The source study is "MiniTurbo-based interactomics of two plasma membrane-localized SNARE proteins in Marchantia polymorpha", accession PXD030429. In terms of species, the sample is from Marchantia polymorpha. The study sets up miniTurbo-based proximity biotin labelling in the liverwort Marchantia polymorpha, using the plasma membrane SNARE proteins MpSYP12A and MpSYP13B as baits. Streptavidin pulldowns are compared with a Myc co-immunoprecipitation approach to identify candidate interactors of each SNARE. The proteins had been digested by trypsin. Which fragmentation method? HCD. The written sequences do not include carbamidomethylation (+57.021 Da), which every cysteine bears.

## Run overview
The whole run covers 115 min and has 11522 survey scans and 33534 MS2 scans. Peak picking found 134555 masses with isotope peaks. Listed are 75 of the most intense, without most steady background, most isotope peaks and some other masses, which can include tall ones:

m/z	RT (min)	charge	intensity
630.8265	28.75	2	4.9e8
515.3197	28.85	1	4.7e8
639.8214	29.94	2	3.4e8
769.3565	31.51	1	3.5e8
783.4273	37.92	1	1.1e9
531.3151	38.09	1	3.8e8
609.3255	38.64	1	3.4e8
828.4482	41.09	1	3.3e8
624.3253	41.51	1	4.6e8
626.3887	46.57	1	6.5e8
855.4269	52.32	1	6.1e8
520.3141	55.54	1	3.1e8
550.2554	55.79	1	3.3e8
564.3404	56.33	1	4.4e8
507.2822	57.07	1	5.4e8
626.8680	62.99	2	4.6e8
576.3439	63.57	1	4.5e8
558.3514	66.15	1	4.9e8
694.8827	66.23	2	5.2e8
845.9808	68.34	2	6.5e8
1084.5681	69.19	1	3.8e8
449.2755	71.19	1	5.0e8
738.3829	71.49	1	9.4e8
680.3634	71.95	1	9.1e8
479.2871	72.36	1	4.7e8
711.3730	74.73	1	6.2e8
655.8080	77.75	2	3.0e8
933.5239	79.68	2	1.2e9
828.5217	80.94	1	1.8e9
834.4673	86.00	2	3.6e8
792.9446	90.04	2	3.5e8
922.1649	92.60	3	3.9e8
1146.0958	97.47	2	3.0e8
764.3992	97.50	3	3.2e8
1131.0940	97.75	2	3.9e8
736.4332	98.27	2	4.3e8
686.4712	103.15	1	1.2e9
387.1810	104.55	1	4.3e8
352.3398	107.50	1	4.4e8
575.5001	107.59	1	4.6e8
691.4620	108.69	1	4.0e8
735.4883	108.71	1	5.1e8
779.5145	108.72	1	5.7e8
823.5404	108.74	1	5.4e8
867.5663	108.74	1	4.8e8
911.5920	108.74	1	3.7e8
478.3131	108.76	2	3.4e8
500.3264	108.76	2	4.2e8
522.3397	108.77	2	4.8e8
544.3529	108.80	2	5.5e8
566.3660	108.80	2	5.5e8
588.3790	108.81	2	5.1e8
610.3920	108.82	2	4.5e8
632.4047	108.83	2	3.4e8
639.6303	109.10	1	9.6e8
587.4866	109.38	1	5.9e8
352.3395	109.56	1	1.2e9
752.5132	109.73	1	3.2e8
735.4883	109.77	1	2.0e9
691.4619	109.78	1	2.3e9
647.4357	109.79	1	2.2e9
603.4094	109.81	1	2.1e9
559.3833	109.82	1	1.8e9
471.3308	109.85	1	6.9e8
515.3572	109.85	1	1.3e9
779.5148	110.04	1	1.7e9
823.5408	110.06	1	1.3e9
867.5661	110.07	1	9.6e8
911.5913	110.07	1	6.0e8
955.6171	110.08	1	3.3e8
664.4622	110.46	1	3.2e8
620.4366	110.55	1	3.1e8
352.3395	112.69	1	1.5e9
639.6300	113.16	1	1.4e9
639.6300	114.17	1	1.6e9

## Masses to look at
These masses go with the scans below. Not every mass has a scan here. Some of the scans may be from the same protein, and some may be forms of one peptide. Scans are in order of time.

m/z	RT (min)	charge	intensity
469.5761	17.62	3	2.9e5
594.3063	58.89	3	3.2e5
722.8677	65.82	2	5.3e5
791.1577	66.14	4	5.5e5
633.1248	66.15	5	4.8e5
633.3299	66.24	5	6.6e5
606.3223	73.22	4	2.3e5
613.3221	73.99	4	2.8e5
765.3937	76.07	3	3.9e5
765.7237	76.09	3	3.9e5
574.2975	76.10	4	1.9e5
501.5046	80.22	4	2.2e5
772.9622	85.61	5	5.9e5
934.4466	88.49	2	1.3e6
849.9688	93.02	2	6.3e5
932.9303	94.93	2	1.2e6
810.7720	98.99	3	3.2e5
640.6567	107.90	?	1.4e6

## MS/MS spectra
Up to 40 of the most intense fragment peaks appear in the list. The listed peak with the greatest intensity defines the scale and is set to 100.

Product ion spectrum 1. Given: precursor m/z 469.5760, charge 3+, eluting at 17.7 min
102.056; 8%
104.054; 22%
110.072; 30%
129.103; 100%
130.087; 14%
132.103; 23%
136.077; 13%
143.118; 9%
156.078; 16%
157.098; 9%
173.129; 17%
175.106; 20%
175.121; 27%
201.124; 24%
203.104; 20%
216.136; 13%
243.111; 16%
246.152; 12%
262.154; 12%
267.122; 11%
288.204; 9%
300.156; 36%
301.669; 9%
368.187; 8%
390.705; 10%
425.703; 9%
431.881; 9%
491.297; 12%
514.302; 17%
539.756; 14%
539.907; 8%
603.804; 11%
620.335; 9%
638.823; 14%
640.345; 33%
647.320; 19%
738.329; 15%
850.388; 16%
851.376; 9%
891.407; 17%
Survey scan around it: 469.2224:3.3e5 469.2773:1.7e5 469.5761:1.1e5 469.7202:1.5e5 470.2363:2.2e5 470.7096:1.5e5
Assignments: 175.121 -> y1+; 262.154 -> y2+; 491.297 -> y4+; 246.152 -> y4++; 620.335 -> y5+; 368.187 -> y6++; 850.388 -> y7+; 425.703 -> y7++; 539.756 -> y9++; 603.804 -> y10++; 647.320 -> y11++; 431.881 -> y11+++; 201.124 -> b2+; 301.669 -> y5-H2O++; 173.129 -> a2+; 102.056 -> imm E
Suggested sequence: LSKDIDDETKSR
P(correct): 99%
Not ruled out: n/a
Source protein: ABC transporter domain-containing protein (Mp_4g06670, A0AAF6B743)

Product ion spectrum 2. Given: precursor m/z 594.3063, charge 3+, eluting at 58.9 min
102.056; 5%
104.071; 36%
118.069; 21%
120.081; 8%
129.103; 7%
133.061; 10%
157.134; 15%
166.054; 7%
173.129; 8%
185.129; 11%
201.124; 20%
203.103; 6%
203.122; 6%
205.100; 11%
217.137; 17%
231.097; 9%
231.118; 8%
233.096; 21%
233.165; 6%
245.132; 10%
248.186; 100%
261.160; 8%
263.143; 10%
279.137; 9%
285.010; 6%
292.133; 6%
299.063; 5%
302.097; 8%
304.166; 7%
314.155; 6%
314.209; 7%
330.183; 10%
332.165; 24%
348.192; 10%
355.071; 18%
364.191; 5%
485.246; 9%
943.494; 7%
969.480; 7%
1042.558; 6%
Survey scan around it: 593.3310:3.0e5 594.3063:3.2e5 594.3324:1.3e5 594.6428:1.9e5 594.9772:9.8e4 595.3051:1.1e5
Assignments: 185.129 -> b2+; 129.103 -> y1-H2O+; 157.134 -> a2+; 102.056 -> imm E
Suggested sequence: LADADVSVEEQHNLLK
P(correct): 60%
Not ruled out: n/a
Source protein: non-specific serine/threonine protein kinase (AXG93_2490s1550, A0A176W5Q7), if the peptide is right

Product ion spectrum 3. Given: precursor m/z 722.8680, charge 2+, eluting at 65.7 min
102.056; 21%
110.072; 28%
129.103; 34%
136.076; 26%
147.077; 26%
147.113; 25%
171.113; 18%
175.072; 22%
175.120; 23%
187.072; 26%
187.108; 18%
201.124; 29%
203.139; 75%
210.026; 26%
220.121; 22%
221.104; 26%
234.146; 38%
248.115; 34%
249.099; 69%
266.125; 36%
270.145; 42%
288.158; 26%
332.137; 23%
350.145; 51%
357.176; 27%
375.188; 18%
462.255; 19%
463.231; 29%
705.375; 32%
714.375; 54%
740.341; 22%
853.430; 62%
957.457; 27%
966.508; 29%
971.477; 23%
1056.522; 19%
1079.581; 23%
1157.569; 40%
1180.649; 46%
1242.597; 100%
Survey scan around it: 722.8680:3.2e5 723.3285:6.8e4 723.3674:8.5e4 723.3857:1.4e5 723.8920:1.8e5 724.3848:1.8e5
Assignments: 203.139 -> y2+; 971.477 -> y9+; 1157.569 -> y11+; 175.072 -> b2+; 288.158 -> b3+; 375.188 -> b4+; 957.457 -> b9+; 1056.522 -> b10+; 1242.597 -> b12+; 270.145 -> b3-H2O+; 357.176 -> b4-H2O+; 147.077 -> a2+; 102.056 -> imm E
Suggested sequence: SSLSVDRPDVGELA
P(correct): 99%
Not ruled out: n/a
Source protein: ABC transporter domain-containing protein (Mp_4g06670, A0AAF6B743)

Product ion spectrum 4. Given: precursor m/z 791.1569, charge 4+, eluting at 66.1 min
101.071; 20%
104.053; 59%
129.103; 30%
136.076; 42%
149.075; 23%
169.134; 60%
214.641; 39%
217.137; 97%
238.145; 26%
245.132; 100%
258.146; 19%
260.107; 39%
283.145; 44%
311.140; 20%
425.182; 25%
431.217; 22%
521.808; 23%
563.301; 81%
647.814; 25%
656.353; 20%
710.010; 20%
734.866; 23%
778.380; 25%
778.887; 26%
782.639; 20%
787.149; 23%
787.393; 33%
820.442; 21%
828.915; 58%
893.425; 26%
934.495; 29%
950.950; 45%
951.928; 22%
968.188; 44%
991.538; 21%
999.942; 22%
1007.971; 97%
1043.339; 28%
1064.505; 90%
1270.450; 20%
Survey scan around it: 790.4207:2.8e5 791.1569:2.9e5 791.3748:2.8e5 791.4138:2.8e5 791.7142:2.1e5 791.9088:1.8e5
Assignments: 521.808 -> y8++; 656.353 -> y11++; 820.442 -> y14++; 934.495 -> y16++; 260.107 -> b2+; 647.814 -> b11++; 129.103 -> y1-H2O+; 258.146 -> y2-NH3+; 101.071 -> imm Q; 104.053 -> imm M
Suggested sequence: MQGNKVEHEQIDLSQIGPDQRQELIQK
P(correct): 60%
Not ruled out: n/a
Source protein: ABC transporter domain-containing protein (Mp_4g06670, A0AAF6B743), if the peptide is right

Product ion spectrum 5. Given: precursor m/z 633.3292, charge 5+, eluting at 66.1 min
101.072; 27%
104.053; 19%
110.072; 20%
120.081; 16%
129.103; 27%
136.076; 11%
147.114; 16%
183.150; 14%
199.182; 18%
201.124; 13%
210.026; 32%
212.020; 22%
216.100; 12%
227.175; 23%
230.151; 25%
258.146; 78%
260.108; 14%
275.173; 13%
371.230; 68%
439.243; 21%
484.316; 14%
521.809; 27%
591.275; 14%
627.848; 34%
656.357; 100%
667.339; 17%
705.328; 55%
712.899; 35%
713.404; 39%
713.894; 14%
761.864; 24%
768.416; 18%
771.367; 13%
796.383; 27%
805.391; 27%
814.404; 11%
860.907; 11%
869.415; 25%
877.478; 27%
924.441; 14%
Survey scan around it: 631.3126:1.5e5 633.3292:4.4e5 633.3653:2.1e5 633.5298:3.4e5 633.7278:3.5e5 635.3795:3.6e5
Assignments: 147.114 -> y1+; 275.173 -> y2+; 521.809 -> y8++; 627.848 -> y10++; 656.357 -> y11++; 712.899 -> y12++; 260.108 -> b2+; 924.441 -> b8+; 591.275 -> b10++; 705.328 -> b12++; 805.391 -> b14++; 869.415 -> b15++; 129.103 -> y1-H2O+; 258.146 -> y2-NH3+; 371.230 -> y3-NH3+; 484.316 -> y4-NH3+; 768.416 -> y13-NH3++; 796.383 -> b14-H2O++; 860.907 -> b15-NH3++; 199.182 -> internal-LI-CO; 201.124 -> internal-LS; 216.100 -> internal-SQ; 227.175 -> internal-LI; 101.072 -> imm Q; 104.053 -> imm M; 110.072 -> imm H; 713.404 -> y12++ isotope
Suggested sequence: MQGNKVEHEQIDLSQIGPDQRQELIQK via the M+1 peak
P(correct): 90%
Not ruled out: n/a
Source protein: ABC transporter domain-containing protein (Mp_4g06670, A0AAF6B743)

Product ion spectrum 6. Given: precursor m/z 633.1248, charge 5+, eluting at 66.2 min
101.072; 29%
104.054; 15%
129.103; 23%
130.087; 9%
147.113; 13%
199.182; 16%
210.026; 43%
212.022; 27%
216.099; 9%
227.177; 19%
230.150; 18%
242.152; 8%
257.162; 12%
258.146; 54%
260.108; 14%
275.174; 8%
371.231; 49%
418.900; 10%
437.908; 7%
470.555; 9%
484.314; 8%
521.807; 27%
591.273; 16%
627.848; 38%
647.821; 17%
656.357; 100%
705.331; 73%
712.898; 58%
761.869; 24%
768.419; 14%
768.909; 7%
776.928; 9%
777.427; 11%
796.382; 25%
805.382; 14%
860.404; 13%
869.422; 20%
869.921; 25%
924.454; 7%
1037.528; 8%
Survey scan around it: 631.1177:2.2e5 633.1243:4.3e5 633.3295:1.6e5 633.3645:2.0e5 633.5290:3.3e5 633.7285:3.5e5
Assignments: 147.113 -> y1+; 275.174 -> y2+; 521.807 -> y8++; 627.848 -> y10++; 418.900 -> y10+++; 656.357 -> y11++; 437.908 -> y11+++; 712.898 -> y12++; 776.928 -> y13++; 260.108 -> b2+; 591.273 -> b10++; 647.821 -> b11++; 705.331 -> b12++; 470.555 -> b12+++; 761.869 -> b13++; 805.382 -> b14++; 869.422 -> b15++; 129.103 -> y1-H2O+; 130.087 -> y1-NH3+; 257.162 -> y2-H2O+; 258.146 -> y2-NH3+; 371.231 -> y3-NH3+; 484.314 -> y4-NH3+; 768.419 -> y13-NH3++; 796.382 -> b14-H2O++; 860.404 -> b15-H2O++; 199.182 -> internal-LI-CO; 216.099 -> internal-SQ; 227.177 -> internal-LI; 242.152 -> internal-QI; 101.072 -> imm Q; 104.054 -> imm M; 777.427 -> y13++ isotope; 869.921 -> b15++ isotope
Suggested sequence: MQGNKVEHEQIDLSQIGPDQRQELIQK
P(correct): 99%
Not ruled out: n/a
Source protein: ABC transporter domain-containing protein (Mp_4g06670, A0AAF6B743)

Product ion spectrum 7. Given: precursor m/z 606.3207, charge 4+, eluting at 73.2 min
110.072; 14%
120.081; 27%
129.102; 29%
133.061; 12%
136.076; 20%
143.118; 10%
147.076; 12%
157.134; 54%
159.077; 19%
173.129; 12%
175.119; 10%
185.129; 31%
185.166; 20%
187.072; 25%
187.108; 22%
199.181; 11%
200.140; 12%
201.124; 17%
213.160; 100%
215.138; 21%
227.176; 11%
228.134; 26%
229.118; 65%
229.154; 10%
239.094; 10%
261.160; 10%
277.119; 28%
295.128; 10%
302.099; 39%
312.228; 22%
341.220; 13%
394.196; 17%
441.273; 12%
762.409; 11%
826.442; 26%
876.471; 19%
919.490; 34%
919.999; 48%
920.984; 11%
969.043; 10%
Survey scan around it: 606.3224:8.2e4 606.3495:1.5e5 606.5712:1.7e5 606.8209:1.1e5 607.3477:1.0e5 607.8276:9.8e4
Assignments: 826.442 -> y13++; 919.490 -> y15++; 969.043 -> y16++; 185.129 -> b2+; 129.102 -> y1-H2O+; 157.134 -> a2+; 110.072 -> imm H; 919.999 -> y15++ isotope
Suggested sequence: LADADVSVEEQHNLLKDLERK
P(correct): 60%
Not ruled out: n/a
Source protein: non-specific serine/threonine protein kinase (AXG93_2490s1550, A0A176W5Q7), if the peptide is right

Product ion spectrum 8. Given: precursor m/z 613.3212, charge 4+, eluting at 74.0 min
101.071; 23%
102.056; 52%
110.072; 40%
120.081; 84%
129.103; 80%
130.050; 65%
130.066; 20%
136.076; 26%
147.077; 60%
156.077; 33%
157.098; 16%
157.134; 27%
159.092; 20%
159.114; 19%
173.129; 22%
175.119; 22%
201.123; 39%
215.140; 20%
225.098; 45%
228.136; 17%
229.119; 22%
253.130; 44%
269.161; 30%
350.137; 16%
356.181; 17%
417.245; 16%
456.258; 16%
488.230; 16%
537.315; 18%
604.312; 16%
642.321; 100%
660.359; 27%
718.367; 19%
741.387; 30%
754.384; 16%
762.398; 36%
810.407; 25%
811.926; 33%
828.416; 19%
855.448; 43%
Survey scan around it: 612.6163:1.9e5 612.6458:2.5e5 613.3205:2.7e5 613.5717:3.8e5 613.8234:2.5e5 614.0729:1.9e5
Assignments: 175.119 -> y1+; 417.245 -> y3+; 660.359 -> y5+; 762.398 -> y12++; 811.926 -> y13++; 855.448 -> y14++; 456.258 -> b4+; 642.321 -> b6+; 741.387 -> b7+; 828.416 -> b8+; 810.407 -> b8-H2O+; 101.071 -> imm Q; 102.056 -> imm E; 110.072 -> imm H
Suggested sequence: RLADADVSVEEQHNLLKDLER
P(correct): 90%
Not ruled out: n/a
Source protein: non-specific serine/threonine protein kinase (AXG93_2490s1550, A0A176W5Q7)

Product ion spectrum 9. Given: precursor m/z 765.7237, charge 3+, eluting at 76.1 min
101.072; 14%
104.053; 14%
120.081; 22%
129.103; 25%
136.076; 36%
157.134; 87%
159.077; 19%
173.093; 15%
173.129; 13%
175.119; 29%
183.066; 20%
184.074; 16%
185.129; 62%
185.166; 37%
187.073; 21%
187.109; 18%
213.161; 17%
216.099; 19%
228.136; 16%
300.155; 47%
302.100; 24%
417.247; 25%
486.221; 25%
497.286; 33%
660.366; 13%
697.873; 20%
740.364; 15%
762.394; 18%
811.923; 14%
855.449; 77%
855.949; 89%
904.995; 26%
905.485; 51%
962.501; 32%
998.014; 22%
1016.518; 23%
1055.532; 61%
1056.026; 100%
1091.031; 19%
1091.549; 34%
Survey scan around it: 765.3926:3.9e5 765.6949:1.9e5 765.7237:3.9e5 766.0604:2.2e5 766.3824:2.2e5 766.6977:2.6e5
Assignments: 175.119 -> y1+; 417.247 -> y3+; 660.366 -> y5+; 697.873 -> y11++; 762.394 -> y12++; 811.923 -> y13++; 855.449 -> y14++; 904.995 -> y15++; 962.501 -> y16++; 998.014 -> y17++; 1055.532 -> y18++; 1091.031 -> y19++; 185.129 -> b2+; 300.155 -> b3+; 486.221 -> b5+; 157.134 -> a2+; 159.077 -> internal-AD-CO; 187.073 -> internal-AD; 187.109 -> internal-VS; 228.136 -> internal-NL; 302.100 -> internal-DAD; 101.072 -> imm Q; 855.949 -> y14++ isotope; 1056.026 -> y18++ isotope
Suggested sequence: LADADVSVEEQHNLLKDLER via the M+1 peak
P(correct): 99%
Not ruled out: n/a
Source protein: non-specific serine/threonine protein kinase (AXG93_2490s1550, A0A176W5Q7)

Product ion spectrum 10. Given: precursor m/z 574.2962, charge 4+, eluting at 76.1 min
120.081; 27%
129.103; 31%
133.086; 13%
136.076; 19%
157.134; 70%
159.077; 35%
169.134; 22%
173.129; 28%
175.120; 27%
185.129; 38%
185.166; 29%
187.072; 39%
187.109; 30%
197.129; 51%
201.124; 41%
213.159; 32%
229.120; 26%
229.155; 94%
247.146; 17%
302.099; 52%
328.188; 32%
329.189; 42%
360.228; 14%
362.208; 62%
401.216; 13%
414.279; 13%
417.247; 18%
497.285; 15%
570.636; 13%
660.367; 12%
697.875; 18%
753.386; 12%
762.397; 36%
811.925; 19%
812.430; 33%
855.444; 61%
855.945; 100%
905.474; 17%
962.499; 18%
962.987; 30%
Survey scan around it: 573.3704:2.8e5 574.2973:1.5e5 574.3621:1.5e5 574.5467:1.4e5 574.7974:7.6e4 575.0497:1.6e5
Relative to scan 8, this peptide measures about 156.10 Da lighter. The peaks in common include scan 8's y1+, y3+, y5+, y12++, y13++ and y14++.
Assignments: 175.120 -> y1+; 417.247 -> y3+; 660.367 -> y5+; 697.875 -> y11++; 762.397 -> y12++; 811.925 -> y13++; 855.444 -> y14++; 570.636 -> y14+++; 962.499 -> y16++; 185.129 -> b2+; 753.386 -> b8-H2O+; 157.134 -> a2+; 302.099 -> internal-DAD; 812.430 -> y13++ isotope; 855.945 -> y14++ isotope
Suggested sequence: LADADVSVEEQHNLLKDLER
P(correct): 90%
Not ruled out: n/a
Source protein: non-specific serine/threonine protein kinase (AXG93_2490s1550, A0A176W5Q7)

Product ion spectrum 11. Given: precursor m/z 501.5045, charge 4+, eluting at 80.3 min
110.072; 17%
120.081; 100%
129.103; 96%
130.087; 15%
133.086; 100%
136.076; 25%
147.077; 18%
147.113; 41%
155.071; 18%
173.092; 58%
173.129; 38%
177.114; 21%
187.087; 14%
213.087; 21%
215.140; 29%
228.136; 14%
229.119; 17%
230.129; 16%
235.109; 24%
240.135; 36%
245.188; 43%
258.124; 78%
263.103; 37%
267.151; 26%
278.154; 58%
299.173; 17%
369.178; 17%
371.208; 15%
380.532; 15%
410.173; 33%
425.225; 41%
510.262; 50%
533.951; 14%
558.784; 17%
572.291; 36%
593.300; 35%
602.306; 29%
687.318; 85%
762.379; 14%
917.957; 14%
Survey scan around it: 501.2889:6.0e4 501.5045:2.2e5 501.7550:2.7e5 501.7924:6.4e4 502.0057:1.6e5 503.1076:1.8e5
Assignments: 147.113 -> y1+; 278.154 -> y2+; 425.225 -> y3+; 572.291 -> y4+; 687.318 -> y5+; 510.262 -> b9++; 558.784 -> b10++; 602.306 -> b11++; 129.103 -> y1-H2O+; 130.087 -> y1-NH3+; 240.135 -> b2-H2O+; 369.178 -> b3-H2O+; 593.300 -> b11-H2O++; 213.087 -> internal-PD; 229.119 -> internal-ID; 235.109 -> internal-DF-CO; 263.103 -> internal-DF; 410.173 -> internal-DFF; 110.072 -> imm H; 120.081 -> imm F
Suggested sequence: EKELGIHPDPSIDFFMK
P(correct): 99%
Not ruled out: n/a
Source protein: ABC transporter domain-containing protein (Mp_4g06670, A0AAF6B743)

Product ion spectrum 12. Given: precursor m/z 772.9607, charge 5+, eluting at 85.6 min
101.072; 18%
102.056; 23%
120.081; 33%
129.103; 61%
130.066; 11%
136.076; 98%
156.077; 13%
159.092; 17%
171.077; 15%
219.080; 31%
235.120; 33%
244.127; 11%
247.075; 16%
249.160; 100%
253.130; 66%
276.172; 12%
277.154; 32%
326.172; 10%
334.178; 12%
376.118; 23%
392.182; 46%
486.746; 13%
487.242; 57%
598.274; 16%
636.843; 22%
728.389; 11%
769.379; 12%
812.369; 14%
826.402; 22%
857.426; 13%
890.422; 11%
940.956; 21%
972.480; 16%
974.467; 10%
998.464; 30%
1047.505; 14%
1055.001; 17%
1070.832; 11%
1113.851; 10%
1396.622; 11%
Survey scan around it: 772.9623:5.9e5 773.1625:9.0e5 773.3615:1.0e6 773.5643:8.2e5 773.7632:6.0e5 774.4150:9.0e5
Assignments: 156.077 -> y1+; 253.130 -> y2+; 487.242 -> y4+; 244.127 -> y4++; 728.389 -> y6+; 857.426 -> y7+; 769.379 -> y12++; 826.402 -> y13++; 890.422 -> y14++; 940.956 -> y15++; 998.464 -> y16++; 1055.001 -> y17++; 1396.622 -> y23++; 277.154 -> b2+; 392.182 -> b3+; 812.369 -> b14++; 235.120 -> y2-H2O+; 598.274 -> y5-NH3+; 249.160 -> a2+; 219.080 -> internal-DM-CO; 247.075 -> internal-DM; 276.172 -> internal-FK; 326.172 -> internal-PEV; 376.118 -> internal-DME; 101.072 -> imm Q; 102.056 -> imm E; 120.081 -> imm F; 136.076 -> imm Y
Suggested sequence: LYDMEAAFKPEVNDELDTQNFEKFEEIQPHPH
P(correct): 90%
Not ruled out: n/a
Source protein: non-specific serine/threonine protein kinase (AXG93_2490s1550, A0A176W5Q7)

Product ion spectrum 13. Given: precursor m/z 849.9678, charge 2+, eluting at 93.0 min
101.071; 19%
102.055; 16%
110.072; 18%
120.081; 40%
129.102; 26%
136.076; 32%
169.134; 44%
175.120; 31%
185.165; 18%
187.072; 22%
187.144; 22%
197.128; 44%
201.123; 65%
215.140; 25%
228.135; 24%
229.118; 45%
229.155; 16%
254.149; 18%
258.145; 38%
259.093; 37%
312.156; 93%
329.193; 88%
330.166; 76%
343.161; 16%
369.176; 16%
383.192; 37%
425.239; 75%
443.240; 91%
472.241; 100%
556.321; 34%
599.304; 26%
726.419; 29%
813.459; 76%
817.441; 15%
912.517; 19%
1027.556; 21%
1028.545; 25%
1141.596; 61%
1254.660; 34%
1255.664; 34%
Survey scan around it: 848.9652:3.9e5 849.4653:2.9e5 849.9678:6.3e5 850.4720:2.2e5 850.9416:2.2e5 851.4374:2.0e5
Assignments: 175.120 -> y1+; 329.193 -> y3+; 443.240 -> y4+; 556.321 -> y5+; 726.419 -> y7+; 813.459 -> y8+; 912.517 -> y9+; 1027.556 -> y10+; 1254.660 -> y12+; 229.118 -> b2+; 330.166 -> b3+; 1028.545 -> b10+; 1141.596 -> b11+; 312.156 -> b3-H2O+; 425.239 -> b4-H2O+; 201.123 -> a2+; 187.144 -> internal-IT-CO; 197.128 -> internal-IT-H2O; 215.140 -> internal-IT; 228.135 -> internal-LN; 258.145 -> internal-SGI; 343.161 -> internal-LND; 1255.664 -> y12+ isotope
Suggested sequence: DITILNDVSGIINPGR via the M+2 peak
P(correct): 99%
Not ruled out: n/a
Source protein: ABC transporter domain-containing protein (Mp_4g06670, A0AAF6B743)

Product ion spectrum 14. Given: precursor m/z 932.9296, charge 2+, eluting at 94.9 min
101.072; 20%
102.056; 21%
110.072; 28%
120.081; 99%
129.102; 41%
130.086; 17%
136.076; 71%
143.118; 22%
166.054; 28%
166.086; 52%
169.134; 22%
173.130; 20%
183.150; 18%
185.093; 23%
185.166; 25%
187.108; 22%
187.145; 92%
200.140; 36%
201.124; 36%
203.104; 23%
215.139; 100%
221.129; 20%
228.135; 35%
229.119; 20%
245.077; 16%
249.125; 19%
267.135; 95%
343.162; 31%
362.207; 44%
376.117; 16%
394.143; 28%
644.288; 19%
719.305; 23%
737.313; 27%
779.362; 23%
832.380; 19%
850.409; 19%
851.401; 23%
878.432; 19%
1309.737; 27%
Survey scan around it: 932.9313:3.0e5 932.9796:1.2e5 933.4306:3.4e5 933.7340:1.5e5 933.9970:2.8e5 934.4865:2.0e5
Assignments: 166.086 -> y1+; 267.135 -> y2+; 215.139 -> b2+; 362.207 -> b3+; 737.313 -> b6+; 850.409 -> b7+; 249.125 -> y2-H2O+; 719.305 -> b6-H2O+; 832.380 -> b7-H2O+; 187.145 -> a2+; 173.130 -> internal-IS-CO; 185.093 -> internal-TT-H2O; 201.124 -> internal-IS; 203.104 -> internal-TT; 229.119 -> internal-LD; 245.077 -> internal-DE; 376.117 -> internal-MDE; 394.143 -> internal-FMD; 102.056 -> imm E; 120.081 -> imm F
Suggested sequence: TLFMDEISTGLDSSTTF
P(correct): 90%
Not ruled out: n/a
Source protein: ABC transporter domain-containing protein (Mp_4g06670, A0AAF6B743)

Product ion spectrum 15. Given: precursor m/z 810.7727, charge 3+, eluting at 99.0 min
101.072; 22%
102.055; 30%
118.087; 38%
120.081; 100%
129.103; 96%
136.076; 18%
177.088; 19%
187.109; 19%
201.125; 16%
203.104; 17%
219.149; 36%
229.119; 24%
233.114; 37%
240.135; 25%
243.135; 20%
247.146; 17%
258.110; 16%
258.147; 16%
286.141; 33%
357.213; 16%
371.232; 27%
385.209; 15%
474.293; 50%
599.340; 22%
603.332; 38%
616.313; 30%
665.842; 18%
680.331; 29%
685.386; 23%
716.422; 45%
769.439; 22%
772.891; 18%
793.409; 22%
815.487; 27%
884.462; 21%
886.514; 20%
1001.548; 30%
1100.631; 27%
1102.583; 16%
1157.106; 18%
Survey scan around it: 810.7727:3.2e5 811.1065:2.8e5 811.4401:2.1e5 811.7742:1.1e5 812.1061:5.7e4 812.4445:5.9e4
Assignments: 118.087 -> y1+; 233.114 -> y2+; 474.293 -> y4+; 603.332 -> y5+; 716.422 -> y6+; 815.487 -> y7+; 886.514 -> y8+; 1001.548 -> y9+; 1100.631 -> y10+; 258.147 -> b5++; 685.386 -> b7+; 1102.583 -> b11+; 616.313 -> b12++; 665.842 -> b13++; 772.891 -> b15++; 1157.106 -> b22++; 286.141 -> internal-DLG; 357.213 -> internal-KDL; 385.209 -> internal-VVDA; 101.072 -> imm Q; 102.055 -> imm E
Suggested sequence: TKDLGGLSTTQEVVDAVLEKLDV
P(correct): 98%
Not ruled out: n/a
Source protein: Isopropylmalate dehydrogenase-like domain-containing protein (AXG93_1913s1520, A0A176WIK8)

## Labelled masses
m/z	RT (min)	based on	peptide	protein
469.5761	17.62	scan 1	LSKDIDDETKSR	ABC transporter domain-containing protein (A0AAF6B743)
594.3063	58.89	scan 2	LADADVSVEEQHNLLK (uncertain)	non-specific serine/threonine protein kinase (A0A176W5Q7), if the peptide is right
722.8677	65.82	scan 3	SSLSVDRPDVGELA	ABC transporter domain-containing protein (A0AAF6B743)
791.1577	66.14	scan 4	MQGNKVEHEQIDLSQIGPDQRQELIQK (uncertain)	ABC transporter domain-containing protein (A0AAF6B743), if the peptide is right
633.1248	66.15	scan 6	MQGNKVEHEQIDLSQIGPDQRQELIQK	ABC transporter domain-containing protein (A0AAF6B743)
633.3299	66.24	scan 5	MQGNKVEHEQIDLSQIGPDQRQELIQK via the M+1 peak	ABC transporter domain-containing protein (A0AAF6B743)
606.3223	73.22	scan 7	LADADVSVEEQHNLLKDLERK (uncertain)	non-specific serine/threonine protein kinase (A0A176W5Q7), if the peptide is right
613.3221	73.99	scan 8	RLADADVSVEEQHNLLKDLER	non-specific serine/threonine protein kinase (A0A176W5Q7)
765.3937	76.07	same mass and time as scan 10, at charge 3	LADADVSVEEQHNLLKDLER	non-specific serine/threonine protein kinase (A0A176W5Q7)
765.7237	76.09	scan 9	LADADVSVEEQHNLLKDLER via the M+1 peak	non-specific serine/threonine protein kinase (A0A176W5Q7)
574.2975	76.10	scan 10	LADADVSVEEQHNLLKDLER	non-specific serine/threonine protein kinase (A0A176W5Q7)
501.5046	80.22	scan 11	EKELGIHPDPSIDFFMK	ABC transporter domain-containing protein (A0AAF6B743)
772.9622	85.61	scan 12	LYDMEAAFKPEVNDELDTQNFEKFEEIQPHPH	non-specific serine/threonine protein kinase (A0A176W5Q7)
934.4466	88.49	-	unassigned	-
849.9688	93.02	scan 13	DITILNDVSGIINPGR via the M+2 peak	ABC transporter domain-containing protein (A0AAF6B743)
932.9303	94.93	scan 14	TLFMDEISTGLDSSTTF	ABC transporter domain-containing protein (A0AAF6B743)
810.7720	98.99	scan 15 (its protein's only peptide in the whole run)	TKDLGGLSTTQEVVDAVLEKLDV	Isopropylmalate dehydrogenase-like domain-containing protein (A0A176WIK8) (rests on one peptide)
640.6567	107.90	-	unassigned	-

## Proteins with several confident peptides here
- Scans 1, 3, 5, 6, 11, 13 and 14: 6 peptides of ABC transporter domain-containing protein (Mp_4g06670, A0AAF6B743). These scans cover residues 83-109, 188-203, 294-310, 368-384, 850-863 and 1014-1025 of its 1501 residues. Scan 4 may belong here too.
- Scans 8, 9, 10 and 12: 3 peptides of non-specific serine/threonine protein kinase (AXG93_2490s1550, A0A176W5Q7). These scans cover residues 83-103 and 433-464 of its 605 residues. Scans 2 and 7 may belong here too.